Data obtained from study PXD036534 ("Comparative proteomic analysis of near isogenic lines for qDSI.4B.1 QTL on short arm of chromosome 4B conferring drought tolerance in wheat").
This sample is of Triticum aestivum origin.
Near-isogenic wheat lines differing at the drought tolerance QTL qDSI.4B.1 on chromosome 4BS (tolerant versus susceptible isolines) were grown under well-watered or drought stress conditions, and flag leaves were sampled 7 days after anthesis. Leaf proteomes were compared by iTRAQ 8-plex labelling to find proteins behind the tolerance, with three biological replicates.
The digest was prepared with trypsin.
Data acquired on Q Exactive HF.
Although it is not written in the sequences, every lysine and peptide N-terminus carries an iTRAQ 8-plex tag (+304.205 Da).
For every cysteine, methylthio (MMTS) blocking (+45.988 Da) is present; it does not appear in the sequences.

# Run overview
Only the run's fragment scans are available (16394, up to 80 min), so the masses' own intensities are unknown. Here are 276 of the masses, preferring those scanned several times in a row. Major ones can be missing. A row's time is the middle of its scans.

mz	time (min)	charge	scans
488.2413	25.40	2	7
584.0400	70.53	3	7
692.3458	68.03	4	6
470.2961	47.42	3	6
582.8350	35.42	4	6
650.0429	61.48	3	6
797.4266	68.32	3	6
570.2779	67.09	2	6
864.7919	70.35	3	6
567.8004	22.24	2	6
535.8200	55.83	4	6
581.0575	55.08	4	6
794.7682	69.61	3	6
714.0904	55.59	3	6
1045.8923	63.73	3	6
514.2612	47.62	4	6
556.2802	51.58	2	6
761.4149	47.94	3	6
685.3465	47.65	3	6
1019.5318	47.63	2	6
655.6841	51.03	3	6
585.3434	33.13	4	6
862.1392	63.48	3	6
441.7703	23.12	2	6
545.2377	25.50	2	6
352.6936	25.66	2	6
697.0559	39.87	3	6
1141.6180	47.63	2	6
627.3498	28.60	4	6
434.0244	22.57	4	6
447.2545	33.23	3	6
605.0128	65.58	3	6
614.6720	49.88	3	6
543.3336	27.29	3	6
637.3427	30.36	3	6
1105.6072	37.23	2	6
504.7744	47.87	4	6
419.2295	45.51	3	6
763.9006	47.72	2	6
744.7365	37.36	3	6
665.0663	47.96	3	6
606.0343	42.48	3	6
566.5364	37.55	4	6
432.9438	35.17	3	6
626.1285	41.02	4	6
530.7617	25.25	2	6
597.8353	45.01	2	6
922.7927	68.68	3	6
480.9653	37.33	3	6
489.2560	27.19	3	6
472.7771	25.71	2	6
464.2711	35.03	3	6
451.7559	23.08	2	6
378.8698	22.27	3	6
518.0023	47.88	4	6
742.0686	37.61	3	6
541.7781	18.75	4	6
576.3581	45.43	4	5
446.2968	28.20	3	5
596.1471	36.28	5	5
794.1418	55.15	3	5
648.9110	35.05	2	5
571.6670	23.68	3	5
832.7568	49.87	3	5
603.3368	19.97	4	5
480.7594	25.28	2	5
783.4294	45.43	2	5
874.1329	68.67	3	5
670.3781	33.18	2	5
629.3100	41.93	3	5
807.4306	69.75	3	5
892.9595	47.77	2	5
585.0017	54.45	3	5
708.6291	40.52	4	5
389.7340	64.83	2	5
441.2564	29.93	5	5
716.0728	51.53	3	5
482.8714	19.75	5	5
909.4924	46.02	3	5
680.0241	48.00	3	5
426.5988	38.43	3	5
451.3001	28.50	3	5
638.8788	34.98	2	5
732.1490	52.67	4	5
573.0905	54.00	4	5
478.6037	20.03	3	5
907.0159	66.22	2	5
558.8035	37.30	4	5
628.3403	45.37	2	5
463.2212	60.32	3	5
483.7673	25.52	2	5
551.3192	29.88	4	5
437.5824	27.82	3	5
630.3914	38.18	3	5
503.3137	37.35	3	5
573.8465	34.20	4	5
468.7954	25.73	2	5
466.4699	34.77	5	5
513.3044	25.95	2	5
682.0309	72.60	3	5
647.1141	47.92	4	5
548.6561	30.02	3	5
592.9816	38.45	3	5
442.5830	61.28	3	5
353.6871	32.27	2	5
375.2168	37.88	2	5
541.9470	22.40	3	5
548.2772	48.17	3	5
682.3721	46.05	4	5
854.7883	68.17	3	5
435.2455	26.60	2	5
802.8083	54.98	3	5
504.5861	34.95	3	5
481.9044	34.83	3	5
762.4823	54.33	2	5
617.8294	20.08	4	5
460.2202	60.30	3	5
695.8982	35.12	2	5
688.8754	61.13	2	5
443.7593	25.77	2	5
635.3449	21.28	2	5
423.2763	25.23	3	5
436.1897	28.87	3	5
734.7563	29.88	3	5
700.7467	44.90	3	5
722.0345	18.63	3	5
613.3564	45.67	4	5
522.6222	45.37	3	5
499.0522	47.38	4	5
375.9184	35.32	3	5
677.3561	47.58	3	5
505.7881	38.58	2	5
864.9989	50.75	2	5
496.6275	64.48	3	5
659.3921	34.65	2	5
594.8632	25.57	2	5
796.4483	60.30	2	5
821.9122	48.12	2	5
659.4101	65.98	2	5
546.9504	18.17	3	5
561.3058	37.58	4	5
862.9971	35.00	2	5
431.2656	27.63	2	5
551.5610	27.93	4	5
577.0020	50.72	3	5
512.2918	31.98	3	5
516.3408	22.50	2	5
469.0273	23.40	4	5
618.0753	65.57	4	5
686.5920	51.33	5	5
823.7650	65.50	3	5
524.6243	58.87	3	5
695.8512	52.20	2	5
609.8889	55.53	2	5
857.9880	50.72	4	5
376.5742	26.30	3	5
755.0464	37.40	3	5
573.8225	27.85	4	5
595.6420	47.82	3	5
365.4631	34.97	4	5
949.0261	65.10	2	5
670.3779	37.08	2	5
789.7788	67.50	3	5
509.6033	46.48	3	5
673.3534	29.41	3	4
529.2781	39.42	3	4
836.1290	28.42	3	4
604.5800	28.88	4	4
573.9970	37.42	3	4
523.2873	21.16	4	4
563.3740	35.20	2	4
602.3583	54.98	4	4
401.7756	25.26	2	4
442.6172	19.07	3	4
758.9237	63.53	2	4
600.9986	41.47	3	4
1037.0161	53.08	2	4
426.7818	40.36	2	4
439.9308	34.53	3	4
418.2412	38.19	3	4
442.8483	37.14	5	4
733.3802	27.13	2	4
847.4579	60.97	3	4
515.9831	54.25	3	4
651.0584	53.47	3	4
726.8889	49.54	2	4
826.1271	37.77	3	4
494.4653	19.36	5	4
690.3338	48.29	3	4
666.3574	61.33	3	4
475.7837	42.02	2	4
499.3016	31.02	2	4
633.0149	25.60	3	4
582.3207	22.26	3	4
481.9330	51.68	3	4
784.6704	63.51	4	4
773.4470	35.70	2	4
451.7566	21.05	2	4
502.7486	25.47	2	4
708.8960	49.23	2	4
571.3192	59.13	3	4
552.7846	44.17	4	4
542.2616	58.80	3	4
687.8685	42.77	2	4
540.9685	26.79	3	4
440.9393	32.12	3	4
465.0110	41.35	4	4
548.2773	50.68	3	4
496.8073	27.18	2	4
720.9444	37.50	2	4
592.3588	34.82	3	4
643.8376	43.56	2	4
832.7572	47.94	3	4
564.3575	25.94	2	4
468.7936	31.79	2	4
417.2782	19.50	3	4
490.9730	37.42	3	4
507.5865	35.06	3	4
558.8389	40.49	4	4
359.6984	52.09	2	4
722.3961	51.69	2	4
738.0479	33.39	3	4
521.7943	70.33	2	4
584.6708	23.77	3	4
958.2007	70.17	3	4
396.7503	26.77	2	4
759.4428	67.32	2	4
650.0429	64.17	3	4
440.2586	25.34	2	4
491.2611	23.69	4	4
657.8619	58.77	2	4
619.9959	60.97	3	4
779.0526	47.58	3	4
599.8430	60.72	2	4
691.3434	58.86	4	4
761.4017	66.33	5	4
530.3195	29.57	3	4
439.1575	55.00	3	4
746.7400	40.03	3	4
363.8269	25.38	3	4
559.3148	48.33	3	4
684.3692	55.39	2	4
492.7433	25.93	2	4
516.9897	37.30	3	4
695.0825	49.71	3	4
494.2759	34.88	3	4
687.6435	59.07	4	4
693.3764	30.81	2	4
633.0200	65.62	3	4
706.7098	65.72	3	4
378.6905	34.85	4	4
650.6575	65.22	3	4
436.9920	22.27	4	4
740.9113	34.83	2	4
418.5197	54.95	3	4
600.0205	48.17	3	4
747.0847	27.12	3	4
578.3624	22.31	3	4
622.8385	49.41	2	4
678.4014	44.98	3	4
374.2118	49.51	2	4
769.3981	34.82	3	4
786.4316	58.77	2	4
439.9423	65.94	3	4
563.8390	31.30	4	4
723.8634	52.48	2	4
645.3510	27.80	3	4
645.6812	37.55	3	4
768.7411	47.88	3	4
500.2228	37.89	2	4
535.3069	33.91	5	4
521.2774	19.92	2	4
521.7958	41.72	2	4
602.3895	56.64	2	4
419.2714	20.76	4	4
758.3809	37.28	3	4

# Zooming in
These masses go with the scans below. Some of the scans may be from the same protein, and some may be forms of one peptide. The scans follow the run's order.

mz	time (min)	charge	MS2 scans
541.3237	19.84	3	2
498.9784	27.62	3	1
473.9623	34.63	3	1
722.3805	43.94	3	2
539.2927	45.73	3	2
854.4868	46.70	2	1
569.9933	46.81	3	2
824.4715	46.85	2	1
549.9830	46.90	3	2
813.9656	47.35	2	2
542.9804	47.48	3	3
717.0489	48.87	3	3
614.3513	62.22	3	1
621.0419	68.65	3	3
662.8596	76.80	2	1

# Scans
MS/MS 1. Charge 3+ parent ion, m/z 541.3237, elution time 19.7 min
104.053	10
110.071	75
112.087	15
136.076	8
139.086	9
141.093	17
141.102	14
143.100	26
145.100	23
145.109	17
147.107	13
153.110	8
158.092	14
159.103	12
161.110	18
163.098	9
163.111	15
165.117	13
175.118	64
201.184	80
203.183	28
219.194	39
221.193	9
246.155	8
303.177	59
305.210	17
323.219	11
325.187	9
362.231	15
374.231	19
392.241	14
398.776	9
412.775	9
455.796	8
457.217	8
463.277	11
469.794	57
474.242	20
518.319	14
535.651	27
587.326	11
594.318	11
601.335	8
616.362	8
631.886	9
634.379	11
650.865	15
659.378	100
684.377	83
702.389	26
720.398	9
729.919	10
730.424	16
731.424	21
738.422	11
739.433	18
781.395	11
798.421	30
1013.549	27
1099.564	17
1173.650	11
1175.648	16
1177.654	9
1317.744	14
Interpreted peaks: 175.118 = y1 +R | 246.155 = y2 +A | 474.242 = y4 +NN | 587.326 = y5 +L | 684.377 = y6 +P | 798.421 = y7 +N | 392.241 = b1 +S | 412.775 = b2++ +K | 469.794 = b3++ +N | 518.319 = b4++ +P | 631.886 = b6++ +LN | 158.092 = y1-NH3 | 457.217 = y4-NH3 | 781.395 = y7-NH3 | 535.651 = precursor-NH3+++ | 325.187 = NPL internal | 112.087 = Imm-R-NH3 | 305.210 = tag ion
Candidate: SKNPLNNAR
How sure: 0.99

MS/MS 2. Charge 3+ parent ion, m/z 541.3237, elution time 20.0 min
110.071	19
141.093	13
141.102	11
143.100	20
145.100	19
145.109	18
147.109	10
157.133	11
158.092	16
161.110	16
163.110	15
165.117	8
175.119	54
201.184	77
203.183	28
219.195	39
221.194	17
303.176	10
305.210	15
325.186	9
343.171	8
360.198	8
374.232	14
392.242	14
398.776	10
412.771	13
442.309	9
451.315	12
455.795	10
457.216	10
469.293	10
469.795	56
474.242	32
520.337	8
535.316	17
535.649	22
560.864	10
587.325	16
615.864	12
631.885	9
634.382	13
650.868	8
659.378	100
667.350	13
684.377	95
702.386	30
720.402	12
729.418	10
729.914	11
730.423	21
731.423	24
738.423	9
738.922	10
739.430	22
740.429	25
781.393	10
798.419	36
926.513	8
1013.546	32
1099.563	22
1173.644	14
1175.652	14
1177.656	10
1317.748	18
The same precursor as scan 1 and at about the same time. Shared peaks include scan 1's b2++, b3++, b6++, y1, y4, y5, y6 and y7.
Interpreted peaks: 175.119 = y1 +R | 360.198 = y3 +NA | 474.242 = y4 +N | 587.325 = y5 +L | 684.377 = y6 +P | 798.419 = y7 +N | 615.864 = y8++ +K | 392.242 = b1 +S | 412.771 = b2++ +K | 469.795 = b3++ +N | 631.885 = b6++ +PLN | 158.092 = y1-NH3 | 343.171 = y3-NH3 | 457.216 = y4-NH3 | 667.350 = y6-NH3 | 781.393 = y7-NH3 | 535.316 = precursor-H2O+++ | 535.649 = precursor-NH3+++ | 325.186 = NPL internal | 305.210 = tag ion
Candidate: SKNPLNNAR
How sure: 0.99

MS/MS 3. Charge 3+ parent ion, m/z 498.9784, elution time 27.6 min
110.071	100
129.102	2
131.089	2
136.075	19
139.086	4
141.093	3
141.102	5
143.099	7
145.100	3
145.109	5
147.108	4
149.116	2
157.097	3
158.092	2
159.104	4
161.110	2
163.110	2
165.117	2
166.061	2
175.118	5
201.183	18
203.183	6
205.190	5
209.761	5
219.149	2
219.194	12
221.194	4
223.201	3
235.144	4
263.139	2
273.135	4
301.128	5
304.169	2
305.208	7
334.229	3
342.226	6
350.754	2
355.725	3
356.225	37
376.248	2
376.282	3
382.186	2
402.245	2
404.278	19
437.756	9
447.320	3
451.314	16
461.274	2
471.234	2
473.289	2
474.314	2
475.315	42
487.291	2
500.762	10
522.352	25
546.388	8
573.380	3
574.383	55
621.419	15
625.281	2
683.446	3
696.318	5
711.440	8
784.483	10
Interpreted peaks: 451.314 = y1 +K | 522.352 = y2 +A | 621.419 = y3 +V | 784.483 = y4 +Y | 461.274 = y5++ +H | 404.278 = b1 +V | 475.315 = b2 +A | 574.383 = b3 +V | 711.440 = b4 +H | 356.225 = b4++ | 437.756 = b5++ +Y | 487.291 = b6++ +V | 376.282 = a1 | 447.320 = a2 | 546.388 = a3 | 683.446 = a4 | 235.144 = YV-CO internal | 263.139 = YV internal | 273.135 = HY-CO internal | 301.128 = HY internal | 471.234 = AVHY internal | 110.071 = Imm-H | 136.075 = Imm-Y | 305.208 = tag ion
Candidate: VAVHYVAK
How sure: 0.99

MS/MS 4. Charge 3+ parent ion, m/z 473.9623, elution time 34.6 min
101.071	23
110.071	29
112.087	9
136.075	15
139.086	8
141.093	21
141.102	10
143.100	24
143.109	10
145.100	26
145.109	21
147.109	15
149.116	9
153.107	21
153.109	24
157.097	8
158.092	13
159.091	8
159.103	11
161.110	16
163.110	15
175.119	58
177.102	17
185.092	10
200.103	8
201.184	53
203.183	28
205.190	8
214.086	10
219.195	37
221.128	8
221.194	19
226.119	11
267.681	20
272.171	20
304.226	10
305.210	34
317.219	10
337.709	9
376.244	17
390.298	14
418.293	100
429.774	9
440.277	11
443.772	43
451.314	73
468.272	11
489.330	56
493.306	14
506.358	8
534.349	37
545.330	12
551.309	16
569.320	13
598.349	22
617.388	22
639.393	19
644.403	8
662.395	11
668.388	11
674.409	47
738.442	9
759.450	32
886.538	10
Interpreted peaks: 175.119 = y1 +R | 662.395 = y5 | 759.450 = y6 +P | 886.538 = b5 | 443.772 = b5++ | 493.306 = b6++ +V | 158.092 = y1-NH3 | 545.330 = b2-NH3 | 644.403 = b3-NH3 | 101.071 = Imm-Q | 112.087 = Imm-R-NH3 | 305.210 = tag ion
Candidate: RTVPQVFIR
How sure: 0.98

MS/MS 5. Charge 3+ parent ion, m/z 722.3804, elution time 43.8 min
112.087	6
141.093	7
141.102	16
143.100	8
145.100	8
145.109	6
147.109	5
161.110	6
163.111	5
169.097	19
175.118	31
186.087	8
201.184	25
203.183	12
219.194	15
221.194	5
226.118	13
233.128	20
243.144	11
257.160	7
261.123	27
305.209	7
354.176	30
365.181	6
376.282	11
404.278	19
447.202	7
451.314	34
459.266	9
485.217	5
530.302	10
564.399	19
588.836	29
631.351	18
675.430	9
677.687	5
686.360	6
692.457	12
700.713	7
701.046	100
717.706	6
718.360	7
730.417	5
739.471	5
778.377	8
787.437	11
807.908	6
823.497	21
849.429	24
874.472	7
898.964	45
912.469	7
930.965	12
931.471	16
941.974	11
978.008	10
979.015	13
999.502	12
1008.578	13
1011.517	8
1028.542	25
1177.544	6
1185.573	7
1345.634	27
Interpreted peaks: 175.118 = y1 +R | 459.266 = y5 | 530.302 = y6 +A | 631.351 = y7 +T | 730.417 = y8 +V | 787.437 = y9 +G | 874.472 = y10 +S | 1028.542 = y12 +PG | 1177.544 = y13 +C | 1345.634 = y15 +PA | 807.908 = y17++ +LR | 404.278 = b1 +V | 718.360 = b11++ | 257.160 = y2-NH3 | 1011.517 = y12-NH3 | 376.282 = a1 | 701.046 = precursor-CH4SO+++ | 186.087 = AGG internal | 112.087 = Imm-R-NH3 | 305.209 = tag ion
Candidate: VM(+15.99)LRPACPGSGVTAGGAVR
How sure: 0.99

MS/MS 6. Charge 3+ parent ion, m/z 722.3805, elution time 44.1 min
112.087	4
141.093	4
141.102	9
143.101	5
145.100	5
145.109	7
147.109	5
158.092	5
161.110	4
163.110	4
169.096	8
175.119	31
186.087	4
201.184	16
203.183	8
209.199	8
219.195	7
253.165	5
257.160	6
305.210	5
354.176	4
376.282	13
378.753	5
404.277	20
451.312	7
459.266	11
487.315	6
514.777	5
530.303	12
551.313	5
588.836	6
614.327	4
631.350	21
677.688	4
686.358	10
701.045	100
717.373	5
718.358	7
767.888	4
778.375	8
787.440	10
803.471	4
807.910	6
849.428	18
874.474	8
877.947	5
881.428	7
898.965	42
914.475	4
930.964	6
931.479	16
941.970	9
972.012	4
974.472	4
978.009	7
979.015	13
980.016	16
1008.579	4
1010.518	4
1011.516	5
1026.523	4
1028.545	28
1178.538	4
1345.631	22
The same precursor as scan 5 and at about the same time. The peaks in common include that scan's y5, y6, y7, y9, y10, y12, y15 and y17++.
Interpreted peaks: 175.119 = y1 +R | 459.266 = y5 | 530.303 = y6 +A | 631.350 = y7 +T | 787.440 = y9 +GV | 874.474 = y10 +S | 1028.545 = y12 +PG | 514.777 = y12++ | 1345.631 = y15 +PAC | 807.910 = y17++ +LR | 881.428 = y18++ +M(+15.99) | 404.277 = b1 +V | 551.313 = b2 +M(+15.99) | 718.358 = b11++ | 767.888 = b12++ +V | 158.092 = y1-NH3 | 257.160 = y2-NH3 | 614.327 = y7-NH3 | 914.475 = y11-NH3 | 1011.516 = y12-NH3 | 849.428 = y18-CH4SO++ | 487.315 = b2-CH4SO | 803.471 = b4-NH3 | 376.282 = a1 | 701.045 = precursor-CH4SO+++ | 186.087 = AGG internal | 112.087 = Imm-R-NH3 | 305.210 = tag ion
Candidate: VM(+15.99)LRPACPGSGVTAGGAVR
How sure: 0.99

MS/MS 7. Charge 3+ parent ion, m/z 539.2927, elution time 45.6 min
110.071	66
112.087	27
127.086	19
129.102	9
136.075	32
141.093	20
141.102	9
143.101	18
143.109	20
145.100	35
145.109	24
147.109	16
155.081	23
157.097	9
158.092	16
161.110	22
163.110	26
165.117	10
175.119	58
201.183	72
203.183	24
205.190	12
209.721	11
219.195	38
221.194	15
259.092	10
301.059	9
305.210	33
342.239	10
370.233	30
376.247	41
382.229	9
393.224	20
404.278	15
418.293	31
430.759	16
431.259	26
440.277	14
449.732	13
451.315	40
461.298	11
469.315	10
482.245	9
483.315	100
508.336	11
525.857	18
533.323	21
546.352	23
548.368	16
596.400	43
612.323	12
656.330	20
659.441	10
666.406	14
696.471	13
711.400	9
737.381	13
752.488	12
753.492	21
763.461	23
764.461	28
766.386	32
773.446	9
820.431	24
Interpreted peaks: 175.119 = y1 +R | 393.224 = y3 +AF | 766.386 = y6 +PFE | 376.247 = b1 +A | 612.323 = b8++ | 158.092 = y1-NH3 | 112.087 = Imm-R-NH3 | 305.210 = tag ion
Candidate: AFGNRPFEAFR
How sure: 0.90

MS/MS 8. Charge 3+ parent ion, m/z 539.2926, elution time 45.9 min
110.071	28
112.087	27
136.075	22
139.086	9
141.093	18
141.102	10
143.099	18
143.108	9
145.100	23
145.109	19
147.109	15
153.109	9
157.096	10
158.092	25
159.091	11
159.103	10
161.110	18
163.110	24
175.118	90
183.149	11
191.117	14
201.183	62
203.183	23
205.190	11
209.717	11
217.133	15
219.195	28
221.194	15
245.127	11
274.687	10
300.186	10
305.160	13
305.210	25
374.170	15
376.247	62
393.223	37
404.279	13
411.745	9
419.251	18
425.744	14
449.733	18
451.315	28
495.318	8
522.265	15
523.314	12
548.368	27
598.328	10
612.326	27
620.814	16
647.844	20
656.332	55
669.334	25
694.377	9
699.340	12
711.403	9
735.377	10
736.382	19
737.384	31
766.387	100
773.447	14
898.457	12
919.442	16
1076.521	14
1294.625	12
Same precursor as scan 7 and at about the same time. The peaks in common include scan 7's b1, b8++, y1, y3 and y6.
Interpreted peaks: 175.118 = y1 +R | 393.223 = y3 +AF | 522.265 = y4 +E | 669.334 = y5 +F | 766.387 = y6 +P | 620.814 = y10++ | 376.247 = b1 +A | 523.314 = b2 +F | 694.377 = b4 +GN | 425.744 = b5++ +R | 612.326 = b8++ +PFE | 647.844 = b9++ +A | 158.092 = y1-NH3 | 305.160 = y2-NH3 | 1076.521 = y9-NH3 | 495.318 = a2 | 374.170 = PFE internal | 112.087 = Imm-R-NH3 | 305.210 = tag ion
Candidate: AFGNRPFEAFR
How sure: 0.99

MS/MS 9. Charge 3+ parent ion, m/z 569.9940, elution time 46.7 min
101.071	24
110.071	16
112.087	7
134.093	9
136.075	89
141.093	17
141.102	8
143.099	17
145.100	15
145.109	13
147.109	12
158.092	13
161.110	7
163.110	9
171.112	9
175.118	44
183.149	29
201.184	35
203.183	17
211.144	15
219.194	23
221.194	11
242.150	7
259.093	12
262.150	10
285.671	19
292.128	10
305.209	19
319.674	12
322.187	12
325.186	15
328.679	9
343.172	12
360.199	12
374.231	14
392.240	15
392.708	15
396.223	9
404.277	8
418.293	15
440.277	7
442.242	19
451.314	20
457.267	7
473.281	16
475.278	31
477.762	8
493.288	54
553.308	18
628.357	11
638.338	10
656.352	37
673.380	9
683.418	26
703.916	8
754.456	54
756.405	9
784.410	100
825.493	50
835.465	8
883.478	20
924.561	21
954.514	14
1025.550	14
Interpreted peaks: 175.118 = y1 +R | 360.199 = y3 +NA | 473.281 = y4 +L | 285.671 = y5++ +P | 683.418 = y6 +L | 754.456 = y7 +A | 825.493 = y8 +A | 924.561 = y9 +V | 392.240 = b1 +S | 493.288 = b2 +T | 656.352 = b3 +Y | 784.410 = b4 +Q | 883.478 = b5 +V | 954.514 = b6 +A | 1025.550 = b7 +A | 158.092 = y1-NH3 | 343.172 = y3-NH3 | 553.308 = y5-NH3 | 475.278 = b2-H2O | 638.338 = b3-H2O | 628.357 = a3 | 171.112 = VA internal | 183.149 = LP-CO internal | 211.144 = LP internal | 242.150 = VAA internal | 292.128 = YQ internal | 325.186 = PLN internal | 396.223 = PLNA internal | 101.071 = Imm-Q | 112.087 = Imm-R-NH3 | 136.075 = Imm-Y | 305.209 = tag ion
Candidate: STYQVAALPLNAR
How sure: 0.99

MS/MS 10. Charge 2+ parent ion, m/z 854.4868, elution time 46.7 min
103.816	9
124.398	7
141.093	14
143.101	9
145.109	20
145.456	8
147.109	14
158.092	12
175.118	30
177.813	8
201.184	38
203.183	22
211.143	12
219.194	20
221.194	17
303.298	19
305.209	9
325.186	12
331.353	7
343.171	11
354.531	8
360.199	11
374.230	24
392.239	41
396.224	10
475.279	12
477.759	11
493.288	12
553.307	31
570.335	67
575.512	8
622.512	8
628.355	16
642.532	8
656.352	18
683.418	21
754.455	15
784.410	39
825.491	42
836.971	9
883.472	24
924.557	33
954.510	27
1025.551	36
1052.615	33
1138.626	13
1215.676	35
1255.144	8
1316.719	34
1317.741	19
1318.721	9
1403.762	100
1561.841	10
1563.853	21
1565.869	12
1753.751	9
Same neutral mass as scan 9, in a different charge state and at about the same time. The peaks in common include scan 9's b6, b7, y1, y3, y6, y7, y8 and y9.
Interpreted peaks: 175.118 = y1 +R | 360.199 = y3 +NA | 570.335 = y5 +PL | 683.418 = y6 +L | 754.455 = y7 +A | 825.491 = y8 +A | 924.557 = y9 +V | 1052.615 = y10 +Q | 1215.676 = y11 +Y | 1316.719 = y12 +T | 392.239 = b1 +S | 493.288 = b2 +T | 656.352 = b3 +Y | 784.410 = b4 +Q | 883.472 = b5 +V | 954.510 = b6 +A | 1025.551 = b7 +A | 1138.626 = b8 +L | 158.092 = y1-NH3 | 343.171 = y3-NH3 | 553.307 = y5-NH3 | 475.279 = b2-H2O | 628.355 = a3 | 211.143 = LP internal | 325.186 = PLN internal | 396.224 = PLNA internal | 305.209 = tag ion
Candidate: STYQVAALPLNAR
How sure: 0.99

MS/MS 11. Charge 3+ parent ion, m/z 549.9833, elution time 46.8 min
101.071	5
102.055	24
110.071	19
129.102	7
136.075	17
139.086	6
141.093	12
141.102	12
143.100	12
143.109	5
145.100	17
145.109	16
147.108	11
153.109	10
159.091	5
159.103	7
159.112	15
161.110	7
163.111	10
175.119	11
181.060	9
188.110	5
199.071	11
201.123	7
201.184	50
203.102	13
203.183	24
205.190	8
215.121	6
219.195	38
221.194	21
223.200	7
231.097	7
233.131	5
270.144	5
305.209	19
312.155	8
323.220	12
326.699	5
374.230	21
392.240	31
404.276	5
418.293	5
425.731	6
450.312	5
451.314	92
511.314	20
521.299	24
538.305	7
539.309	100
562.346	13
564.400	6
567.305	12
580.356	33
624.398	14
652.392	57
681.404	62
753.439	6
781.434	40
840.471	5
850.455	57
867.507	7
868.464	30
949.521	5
Interpreted peaks: 451.314 = y1 +K | 580.356 = y2 +E | 681.404 = y3 +T | 867.507 = y5 +SV | 392.240 = b1 +S | 539.309 = b2 +F | 652.392 = b3 +I | 781.434 = b4 +E | 868.464 = b5 +S | 562.346 = y2-H2O | 521.299 = b2-H2O | 850.455 = b5-H2O | 949.521 = b6-H2O | 511.314 = a2 | 624.398 = a3 | 753.439 = a4 | 840.471 = a5 | 201.123 = VT internal | 203.102 = TE-CO internal | 231.097 = TE internal | 102.055 = Imm-E | 305.209 = tag ion
Candidate: SFIESVTEK
How sure: 0.99

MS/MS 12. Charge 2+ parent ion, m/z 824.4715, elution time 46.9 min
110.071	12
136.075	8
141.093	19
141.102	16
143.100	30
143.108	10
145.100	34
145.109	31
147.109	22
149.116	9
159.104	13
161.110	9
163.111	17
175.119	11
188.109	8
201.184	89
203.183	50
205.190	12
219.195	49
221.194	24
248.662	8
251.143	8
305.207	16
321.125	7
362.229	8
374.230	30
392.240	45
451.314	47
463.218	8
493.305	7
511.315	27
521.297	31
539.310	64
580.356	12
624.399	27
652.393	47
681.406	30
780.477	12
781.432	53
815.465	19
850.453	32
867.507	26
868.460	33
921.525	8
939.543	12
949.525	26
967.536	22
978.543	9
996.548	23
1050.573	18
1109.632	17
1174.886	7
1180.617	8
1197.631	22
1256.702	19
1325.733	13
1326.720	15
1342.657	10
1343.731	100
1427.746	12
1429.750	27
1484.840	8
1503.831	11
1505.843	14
Same neutral mass as scan 11, at another charge and at about the same time. Shared peaks include scan 11's b2, b3, b4, b5, y1, y2, y3 and y5.
Interpreted peaks: 451.314 = y1 +K | 580.356 = y2 +E | 681.406 = y3 +T | 780.477 = y4 +V | 867.507 = y5 +S | 996.548 = y6 +E | 1109.632 = y7 +I | 1256.702 = y8 +F | 392.240 = b1 +S | 539.310 = b2 +F | 652.393 = b3 +I | 781.432 = b4 +E | 868.460 = b5 +S | 967.536 = b6 +V | 1197.631 = b8 +TE | 978.543 = y6-H2O | 521.297 = b2-H2O | 850.453 = b5-H2O | 949.525 = b6-H2O | 1050.573 = b7-H2O | 511.315 = a2 | 624.399 = a3 | 939.543 = a6 | 815.465 = precursor-H2O++
Candidate: SFIESVTEK
How sure: 0.99

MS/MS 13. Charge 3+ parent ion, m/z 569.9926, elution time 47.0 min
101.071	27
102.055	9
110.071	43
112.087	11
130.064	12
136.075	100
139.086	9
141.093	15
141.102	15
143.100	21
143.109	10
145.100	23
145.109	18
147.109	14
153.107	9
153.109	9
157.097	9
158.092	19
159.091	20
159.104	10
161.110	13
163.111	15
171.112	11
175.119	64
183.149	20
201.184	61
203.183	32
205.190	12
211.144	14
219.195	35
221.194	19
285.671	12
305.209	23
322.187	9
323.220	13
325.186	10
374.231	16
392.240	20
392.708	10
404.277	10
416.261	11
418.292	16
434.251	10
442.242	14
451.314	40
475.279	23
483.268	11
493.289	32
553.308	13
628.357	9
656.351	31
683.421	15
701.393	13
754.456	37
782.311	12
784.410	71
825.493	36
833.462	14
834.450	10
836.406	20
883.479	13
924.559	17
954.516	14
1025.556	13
Same neutral mass as scan 10, at another charge and at about the same time. Shared peaks include that scan's b5, b6, b7, y1, y6, y7, y8 and y9.
Interpreted peaks: 175.119 = y1 +R | 285.671 = y5++ | 683.421 = y6 +L | 754.456 = y7 +A | 825.493 = y8 +A | 924.559 = y9 +V | 392.240 = b1 +S | 493.289 = b2 +T | 656.351 = b3 +Y | 784.410 = b4 +Q | 883.479 = b5 +V | 954.516 = b6 +A | 1025.556 = b7 +A | 158.092 = y1-NH3 | 553.308 = y5-NH3 | 475.279 = b2-H2O | 628.357 = a3 | 171.112 = VA internal | 183.149 = LP-CO internal | 211.144 = LP internal | 325.186 = PLN internal | 101.071 = Imm-Q | 112.087 = Imm-R-NH3 | 136.075 = Imm-Y | 305.209 = tag ion
Candidate: STYQVAALPLNAR
How sure: 0.99

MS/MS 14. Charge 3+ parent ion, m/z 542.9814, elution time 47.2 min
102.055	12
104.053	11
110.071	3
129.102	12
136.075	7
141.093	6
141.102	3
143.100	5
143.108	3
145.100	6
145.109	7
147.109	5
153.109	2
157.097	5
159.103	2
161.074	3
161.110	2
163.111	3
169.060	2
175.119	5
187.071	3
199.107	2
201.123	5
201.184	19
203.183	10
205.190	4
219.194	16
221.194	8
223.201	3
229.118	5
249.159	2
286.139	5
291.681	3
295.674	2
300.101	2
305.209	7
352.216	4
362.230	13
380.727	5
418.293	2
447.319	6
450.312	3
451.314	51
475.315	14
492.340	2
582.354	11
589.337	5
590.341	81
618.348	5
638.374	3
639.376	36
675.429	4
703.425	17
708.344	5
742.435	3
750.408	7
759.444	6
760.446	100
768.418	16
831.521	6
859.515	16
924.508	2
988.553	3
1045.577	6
Interpreted peaks: 451.314 = y1 +K | 582.354 = y2 +M | 291.681 = y2++ | 639.376 = y3 +G | 768.418 = y4 +E | 924.508 = y6 +GV | 362.230 = b1 +G | 475.315 = b2 +L | 590.341 = b3 +D | 703.425 = b4 +L | 760.446 = b5 +G | 859.515 = b6 +V | 988.553 = b7 +E | 1045.577 = b8 +G | 750.408 = y4-H2O | 742.435 = b5-H2O | 447.319 = a2 | 675.429 = a4 | 831.521 = a6 | 129.102 = GV-CO internal | 157.097 = GV internal | 169.060 = EG-H2O internal | 187.071 = EG internal | 201.123 = LD-CO internal | 229.118 = LD internal | 286.139 = DLG internal | 102.055 = Imm-E | 104.053 = Imm-M | 305.209 = tag ion
Candidate: GLDLGVEGMK
How sure: 0.99

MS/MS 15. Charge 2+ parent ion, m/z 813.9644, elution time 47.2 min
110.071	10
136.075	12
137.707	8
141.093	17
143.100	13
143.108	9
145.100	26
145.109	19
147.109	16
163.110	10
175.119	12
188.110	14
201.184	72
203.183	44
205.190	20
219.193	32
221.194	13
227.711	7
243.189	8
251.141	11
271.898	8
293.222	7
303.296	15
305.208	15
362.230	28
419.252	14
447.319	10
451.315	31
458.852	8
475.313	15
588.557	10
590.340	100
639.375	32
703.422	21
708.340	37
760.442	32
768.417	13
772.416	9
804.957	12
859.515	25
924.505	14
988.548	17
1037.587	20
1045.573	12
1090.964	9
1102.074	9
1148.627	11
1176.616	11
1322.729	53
Same neutral mass as scan 14, at another charge and at about the same time. Recurring here: scan 14's b5, b6, b7, b8, y1, y3, y4 and y6.
Interpreted peaks: 451.315 = y1 +K | 639.375 = y3 +GM | 768.417 = y4 +E | 924.505 = y6 +GV | 1037.587 = y7 +L | 362.230 = b1 +G | 475.313 = b2 +L | 590.340 = b3 +D | 703.422 = b4 +L | 760.442 = b5 +G | 859.515 = b6 +V | 988.548 = b7 +E | 1045.573 = b8 +G | 1176.616 = b9 +M | 447.319 = a2 | 804.957 = precursor-H2O++ | 305.208 = tag ion
Candidate: GLDLGVEGMK
How sure: 0.90

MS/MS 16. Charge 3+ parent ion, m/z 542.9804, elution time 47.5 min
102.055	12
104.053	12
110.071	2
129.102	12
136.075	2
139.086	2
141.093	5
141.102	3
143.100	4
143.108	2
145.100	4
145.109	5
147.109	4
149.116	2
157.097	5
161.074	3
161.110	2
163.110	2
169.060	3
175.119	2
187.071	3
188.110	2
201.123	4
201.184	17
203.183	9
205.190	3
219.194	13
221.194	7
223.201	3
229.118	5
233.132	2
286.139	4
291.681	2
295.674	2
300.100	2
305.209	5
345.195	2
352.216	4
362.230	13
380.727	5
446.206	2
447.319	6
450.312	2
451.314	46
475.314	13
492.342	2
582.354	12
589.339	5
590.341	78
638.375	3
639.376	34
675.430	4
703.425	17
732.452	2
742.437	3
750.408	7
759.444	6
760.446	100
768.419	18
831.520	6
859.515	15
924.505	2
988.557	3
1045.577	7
Same precursor as scan 14 and at about the same time. Shared peaks include that scan's b7, b8, y1, y2, y2++, y3, y4 and y6.
Interpreted peaks: 451.314 = y1 +K | 582.354 = y2 +M | 291.681 = y2++ | 639.376 = y3 +G | 768.419 = y4 +E | 924.505 = y6 +GV | 362.230 = b1 +G | 475.314 = b2 +L | 590.341 = b3 +D | 703.425 = b4 +L | 760.446 = b5 +G | 859.515 = b6 +V | 988.557 = b7 +E | 1045.577 = b8 +G | 750.408 = y4-H2O | 742.437 = b5-H2O | 447.319 = a2 | 675.430 = a4 | 732.452 = a5 | 831.520 = a6 | 129.102 = GV-CO internal | 157.097 = GV internal | 169.060 = EG-H2O internal | 187.071 = EG internal | 201.123 = LD-CO internal | 229.118 = LD internal | 286.139 = DLG internal | 102.055 = Imm-E | 104.053 = Imm-M | 305.209 = tag ion
Candidate: GLDLGVEGMK
How sure: 0.99

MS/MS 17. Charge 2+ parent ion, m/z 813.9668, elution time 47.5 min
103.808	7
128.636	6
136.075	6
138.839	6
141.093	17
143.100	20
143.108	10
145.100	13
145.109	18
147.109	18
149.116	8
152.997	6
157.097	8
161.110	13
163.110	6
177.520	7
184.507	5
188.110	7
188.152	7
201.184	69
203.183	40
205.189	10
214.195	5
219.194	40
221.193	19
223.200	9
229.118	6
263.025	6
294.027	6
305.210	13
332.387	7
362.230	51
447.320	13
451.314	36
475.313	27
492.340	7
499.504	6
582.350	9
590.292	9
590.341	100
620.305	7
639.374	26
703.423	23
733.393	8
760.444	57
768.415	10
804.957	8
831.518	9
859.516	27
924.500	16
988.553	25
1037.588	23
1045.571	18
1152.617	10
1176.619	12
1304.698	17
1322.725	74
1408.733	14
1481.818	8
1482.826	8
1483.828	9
The same neutral mass as scan 16, in a different charge state and at about the same time. Recurring here: scan 16's b6, b7, b8, y1, y2, y3, y4 and y6.
Interpreted peaks: 451.314 = y1 +K | 582.350 = y2 +M | 639.374 = y3 +G | 768.415 = y4 +E | 924.500 = y6 +GV | 1037.588 = y7 +L | 1152.617 = y8 +D | 362.230 = b1 +G | 475.313 = b2 +L | 590.341 = b3 +D | 703.423 = b4 +L | 760.444 = b5 +G | 859.516 = b6 +V | 988.553 = b7 +E | 1045.571 = b8 +G | 1176.619 = b9 +M | 447.320 = a2 | 831.518 = a6 | 804.957 = precursor-H2O++ | 157.097 = GV internal | 229.118 = LD internal | 305.210 = tag ion
Candidate: GLDLGVEGMK
How sure: 0.99

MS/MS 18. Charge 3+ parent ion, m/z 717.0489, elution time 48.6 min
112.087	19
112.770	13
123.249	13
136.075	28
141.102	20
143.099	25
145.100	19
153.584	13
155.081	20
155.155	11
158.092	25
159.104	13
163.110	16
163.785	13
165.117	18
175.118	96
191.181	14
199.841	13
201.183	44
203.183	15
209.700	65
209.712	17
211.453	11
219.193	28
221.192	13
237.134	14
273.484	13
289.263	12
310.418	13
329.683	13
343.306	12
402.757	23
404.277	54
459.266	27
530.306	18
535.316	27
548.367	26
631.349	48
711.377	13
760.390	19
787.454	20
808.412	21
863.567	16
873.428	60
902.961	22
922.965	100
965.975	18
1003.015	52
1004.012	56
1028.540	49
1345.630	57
Against scan 5, the neutral mass is about 15.99 Da lighter. Shared peaks include that scan's b1, y1, y5, y6, y7, y9, y12 and y15.
Interpreted peaks: 175.118 = y1 +R | 459.266 = y5 | 530.306 = y6 +A | 631.349 = y7 +T | 787.454 = y9 +GV | 1028.540 = y12 +PGS | 1345.630 = y15 +PAC | 873.428 = y18++ +MLR | 404.277 = b1 +V | 535.316 = b2 +M | 402.757 = b4++ +LR | 902.961 = b16++ | 158.092 = y1-NH3 | 711.377 = precursor-NH3+++ | 112.087 = Imm-R-NH3
Candidate: VMLRPACPGSGVTAGGAVR
How sure: 0.99

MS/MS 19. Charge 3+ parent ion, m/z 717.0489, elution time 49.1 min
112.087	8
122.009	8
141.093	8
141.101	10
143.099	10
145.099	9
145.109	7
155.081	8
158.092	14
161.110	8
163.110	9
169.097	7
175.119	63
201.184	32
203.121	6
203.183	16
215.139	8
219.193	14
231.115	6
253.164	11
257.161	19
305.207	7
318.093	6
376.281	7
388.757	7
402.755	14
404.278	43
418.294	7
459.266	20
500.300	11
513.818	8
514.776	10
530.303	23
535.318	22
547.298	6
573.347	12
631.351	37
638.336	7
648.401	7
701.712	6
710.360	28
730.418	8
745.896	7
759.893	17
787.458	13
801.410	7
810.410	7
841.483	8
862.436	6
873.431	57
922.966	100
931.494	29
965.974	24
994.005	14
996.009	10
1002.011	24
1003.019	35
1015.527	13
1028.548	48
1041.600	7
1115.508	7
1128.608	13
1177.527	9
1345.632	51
The same precursor as scan 18. Recurring here: that scan's b4++, y1, y5, y6, y7, y12, y15 and y18++.
Interpreted peaks: 175.119 = y1 +R | 459.266 = y5 | 530.303 = y6 +A | 631.351 = y7 +T | 730.418 = y8 +V | 931.494 = y11 +GSG | 1028.548 = y12 +P | 514.776 = y12++ | 1177.527 = y13 +C | 1345.632 = y15 +PA | 873.431 = y18++ +MLR | 404.278 = b1 +V | 535.318 = b2 +M | 648.401 = b3 +L | 402.755 = b4++ +R | 638.336 = b9++ | 710.360 = b11++ +SG | 759.893 = b12++ +V | 810.410 = b13++ +T | 158.092 = y1-NH3 | 257.161 = y2-NH3 | 801.410 = b13-H2O++ | 376.281 = a1 | 141.101 = PA-CO internal | 155.081 = PG internal | 169.097 = PA internal | 318.093 = PAC internal | 112.087 = Imm-R-NH3
Candidate: VMLRPACPGSGVTAGGAVR
How sure: 0.99

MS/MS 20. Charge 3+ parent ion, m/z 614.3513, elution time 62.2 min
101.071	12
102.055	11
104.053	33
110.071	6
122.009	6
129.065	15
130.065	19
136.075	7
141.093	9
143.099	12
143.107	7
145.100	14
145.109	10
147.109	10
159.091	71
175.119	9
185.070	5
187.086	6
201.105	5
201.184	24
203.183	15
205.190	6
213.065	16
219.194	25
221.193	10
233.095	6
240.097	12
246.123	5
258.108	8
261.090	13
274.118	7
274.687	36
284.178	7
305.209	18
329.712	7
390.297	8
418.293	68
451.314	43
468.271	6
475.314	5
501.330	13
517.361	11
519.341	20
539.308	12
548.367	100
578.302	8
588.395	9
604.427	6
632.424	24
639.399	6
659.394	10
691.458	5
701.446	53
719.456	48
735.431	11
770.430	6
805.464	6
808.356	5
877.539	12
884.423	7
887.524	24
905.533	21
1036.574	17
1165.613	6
Interpreted peaks: 451.314 = y1 +K | 548.367 = y2 +P | 274.687 = y2++ | 805.464 = y4 +EQ | 418.293 = b1 +I | 519.341 = b2 +T | 632.424 = b3 +L | 719.456 = b4 +S | 905.533 = b5 +W | 1036.574 = b6 +M | 1165.613 = b7 +E | 659.394 = y3-NH3 | 501.330 = b2-H2O | 701.446 = b4-H2O | 887.524 = b5-H2O | 390.297 = a1 | 604.427 = a3 | 691.458 = a4 | 877.539 = a5 | 233.095 = ME-CO internal | 240.097 = EQ-H2O internal | 246.123 = SW-CO internal | 258.108 = EQ internal | 261.090 = ME internal | 274.118 = SW internal | 101.071 = Imm-Q | 102.055 = Imm-E | 104.053 = Imm-M | 159.091 = Imm-W | 305.209 = tag ion
Candidate: ITLSWMEQPK
How sure: 0.99

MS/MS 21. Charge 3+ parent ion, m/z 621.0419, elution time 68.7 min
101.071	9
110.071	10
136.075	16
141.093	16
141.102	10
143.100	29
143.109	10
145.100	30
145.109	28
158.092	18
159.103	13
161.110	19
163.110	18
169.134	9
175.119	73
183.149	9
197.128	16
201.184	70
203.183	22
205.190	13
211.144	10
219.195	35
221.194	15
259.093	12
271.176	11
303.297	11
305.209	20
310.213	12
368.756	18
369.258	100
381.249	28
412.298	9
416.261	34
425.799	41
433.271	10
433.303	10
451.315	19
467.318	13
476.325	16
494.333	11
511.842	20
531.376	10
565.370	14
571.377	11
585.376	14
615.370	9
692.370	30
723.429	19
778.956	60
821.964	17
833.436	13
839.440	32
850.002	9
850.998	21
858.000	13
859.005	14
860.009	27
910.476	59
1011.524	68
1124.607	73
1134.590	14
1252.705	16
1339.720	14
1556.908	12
Interpreted peaks: 175.119 = y1 +R | 416.261 = y3 +QL | 692.370 = y5 +FE | 839.440 = y6 +F | 910.476 = y7 +A | 1011.524 = y8 +T | 1124.607 = y9 +L | 369.258 = b1++ +K | 425.799 = b2++ +L | 476.325 = b3++ +T | 511.842 = b4++ +A | 585.376 = b5++ +F | 723.429 = b7++ +FE | 158.092 = y1-NH3 | 271.176 = y2-NH3 | 467.318 = b3-H2O++ | 615.370 = precursor-NH3+++ | 101.071 = Imm-Q | 305.209 = tag ion
Candidate: KLTAFFEQLR
How sure: 0.99

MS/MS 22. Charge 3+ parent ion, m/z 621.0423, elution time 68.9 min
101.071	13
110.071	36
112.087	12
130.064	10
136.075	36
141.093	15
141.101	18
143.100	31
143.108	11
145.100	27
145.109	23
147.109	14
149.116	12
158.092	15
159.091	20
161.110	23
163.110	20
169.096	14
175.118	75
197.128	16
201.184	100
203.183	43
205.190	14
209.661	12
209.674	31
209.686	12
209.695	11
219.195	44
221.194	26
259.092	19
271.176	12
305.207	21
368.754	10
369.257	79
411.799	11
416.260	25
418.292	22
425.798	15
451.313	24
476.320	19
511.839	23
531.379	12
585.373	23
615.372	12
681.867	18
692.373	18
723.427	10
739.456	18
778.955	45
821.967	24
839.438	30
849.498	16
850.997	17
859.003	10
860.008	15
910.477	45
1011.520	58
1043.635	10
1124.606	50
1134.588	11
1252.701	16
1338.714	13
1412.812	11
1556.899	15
The same precursor as scan 21 and at about the same time. Shared peaks include that scan's b7++, y1, y3, y5, y6, y7, y8 and y9.
Interpreted peaks: 175.118 = y1 +R | 416.260 = y3 +QL | 692.373 = y5 +FE | 839.438 = y6 +F | 910.477 = y7 +A | 1011.520 = y8 +T | 1124.606 = y9 +L | 369.257 = b1++ +K | 425.798 = b2++ +L | 476.320 = b3++ +T | 511.839 = b4++ +A | 585.373 = b5++ +F | 723.427 = b7++ +FE | 158.092 = y1-NH3 | 271.176 = y2-NH3 | 1556.899 = b8-NH3 | 778.955 = b8-NH3++ | 615.372 = precursor-NH3+++ | 101.071 = Imm-Q | 112.087 = Imm-R-NH3
Candidate: KLTAFFEQLR
How sure: 0.99

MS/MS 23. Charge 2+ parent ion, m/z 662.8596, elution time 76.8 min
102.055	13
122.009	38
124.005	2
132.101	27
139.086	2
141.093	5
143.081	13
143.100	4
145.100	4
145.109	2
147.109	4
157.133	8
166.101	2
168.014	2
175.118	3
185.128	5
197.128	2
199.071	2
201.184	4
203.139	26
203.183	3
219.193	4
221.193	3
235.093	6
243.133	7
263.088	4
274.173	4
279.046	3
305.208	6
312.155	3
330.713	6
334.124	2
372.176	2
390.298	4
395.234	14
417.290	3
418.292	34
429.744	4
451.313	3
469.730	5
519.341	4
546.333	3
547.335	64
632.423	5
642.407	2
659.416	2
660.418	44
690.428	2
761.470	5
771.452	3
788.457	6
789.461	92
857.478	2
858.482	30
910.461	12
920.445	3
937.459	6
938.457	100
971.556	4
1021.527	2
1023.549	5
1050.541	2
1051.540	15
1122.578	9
Interpreted peaks: 132.101 = y1 +L | 203.139 = y2 +A | 274.173 = y3 +A | 418.292 = b1 +I | 547.335 = b2 +E | 660.418 = b3 +I | 789.461 = b4 +E | 938.457 = b5 +C | 1051.540 = b6 +I | 1122.578 = b7 +A | 185.128 = y2-H2O | 642.407 = b3-H2O | 771.452 = b4-H2O | 920.445 = b5-H2O | 390.298 = a1 | 519.341 = a2 | 632.423 = a3 | 761.470 = a4 | 910.461 = a5 | 1023.549 = a6 | 143.081 = AA internal | 235.093 = CI-CO internal | 243.133 = EI internal | 263.088 = CI internal | 279.046 = EC internal | 334.124 = CIA internal | 372.176 = EIE internal | 102.055 = Imm-E | 305.208 = tag ion
Candidate: IEIECIAAL
How sure: 0.99

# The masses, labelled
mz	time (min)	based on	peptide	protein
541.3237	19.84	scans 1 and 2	SKNPLNNAR	Small ribosomal subunit protein uS5c (A0A9R1GTV3)
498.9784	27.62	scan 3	VAVHYVAK	peptidylprolyl isomerase (A0A9R1HHR8)
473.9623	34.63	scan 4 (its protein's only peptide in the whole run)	RTVPQVFIR	Glutaredoxin domain-containing protein (A0A1D6BLB8) (rests on one peptide)
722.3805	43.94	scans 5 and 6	VM(+15.99)LRPACPGSGVTAGGAVR	Small ribosomal subunit protein uS5c (A0A9R1GTV3)
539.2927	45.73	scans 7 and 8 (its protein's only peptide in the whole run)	AFGNRPFEAFR	CTLH domain-containing protein (A0A9R1FID1) (rests on one peptide)
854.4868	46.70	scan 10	STYQVAALPLNAR	Uncharacterized protein (A0A1D6DET1)
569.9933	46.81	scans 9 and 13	STYQVAALPLNAR	Uncharacterized protein (A0A1D6DET1)
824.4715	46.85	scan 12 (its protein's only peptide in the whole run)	SFIESVTEK	signal-recognition-particle GTPase (A0A9R1GKK9) (rests on one peptide)
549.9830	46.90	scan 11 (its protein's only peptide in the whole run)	SFIESVTEK	signal-recognition-particle GTPase (A0A9R1GKK9) (rests on one peptide)
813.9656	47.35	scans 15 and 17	GLDLGVEGMK	peptidylprolyl isomerase (A0A9R1HHR8)
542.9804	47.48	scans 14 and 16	GLDLGVEGMK	peptidylprolyl isomerase (A0A9R1HHR8)
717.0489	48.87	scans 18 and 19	VMLRPACPGSGVTAGGAVR	Small ribosomal subunit protein uS5c (A0A9R1GTV3)
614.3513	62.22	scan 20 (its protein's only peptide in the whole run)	ITLSWMEQPK	Apoptosis inhibitor 5 (A0A3B6QGX7) (rests on one peptide)
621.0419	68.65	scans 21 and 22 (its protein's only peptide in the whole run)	KLTAFFEQLR	valine--tRNA ligase (A0A077RX20) (rests on one peptide)
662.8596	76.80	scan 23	IEIECIAAL	Uncharacterized protein (A0A1D6DET1)

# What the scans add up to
- Scans 1, 2, 5, 6, 18 and 19: 2 peptides of Small ribosomal subunit protein uS5c (CFC21_061520, A0A9R1GTV3). These scans cover residues 249-267 and 285-293 of its 321 residues.
- Scans 3, 14, 15, 16 and 17: 2 peptides of peptidylprolyl isomerase (CFC21_072189, A0A9R1HHR8). These scans cover residues 119-126 and 162-171 of its 250 residues.
- Scans 9, 10, 13 and 23: 2 peptides of Uncharacterized protein (LOC123052549, A0A1D6DET1). These scans cover residues 157-178 of its 178 residues.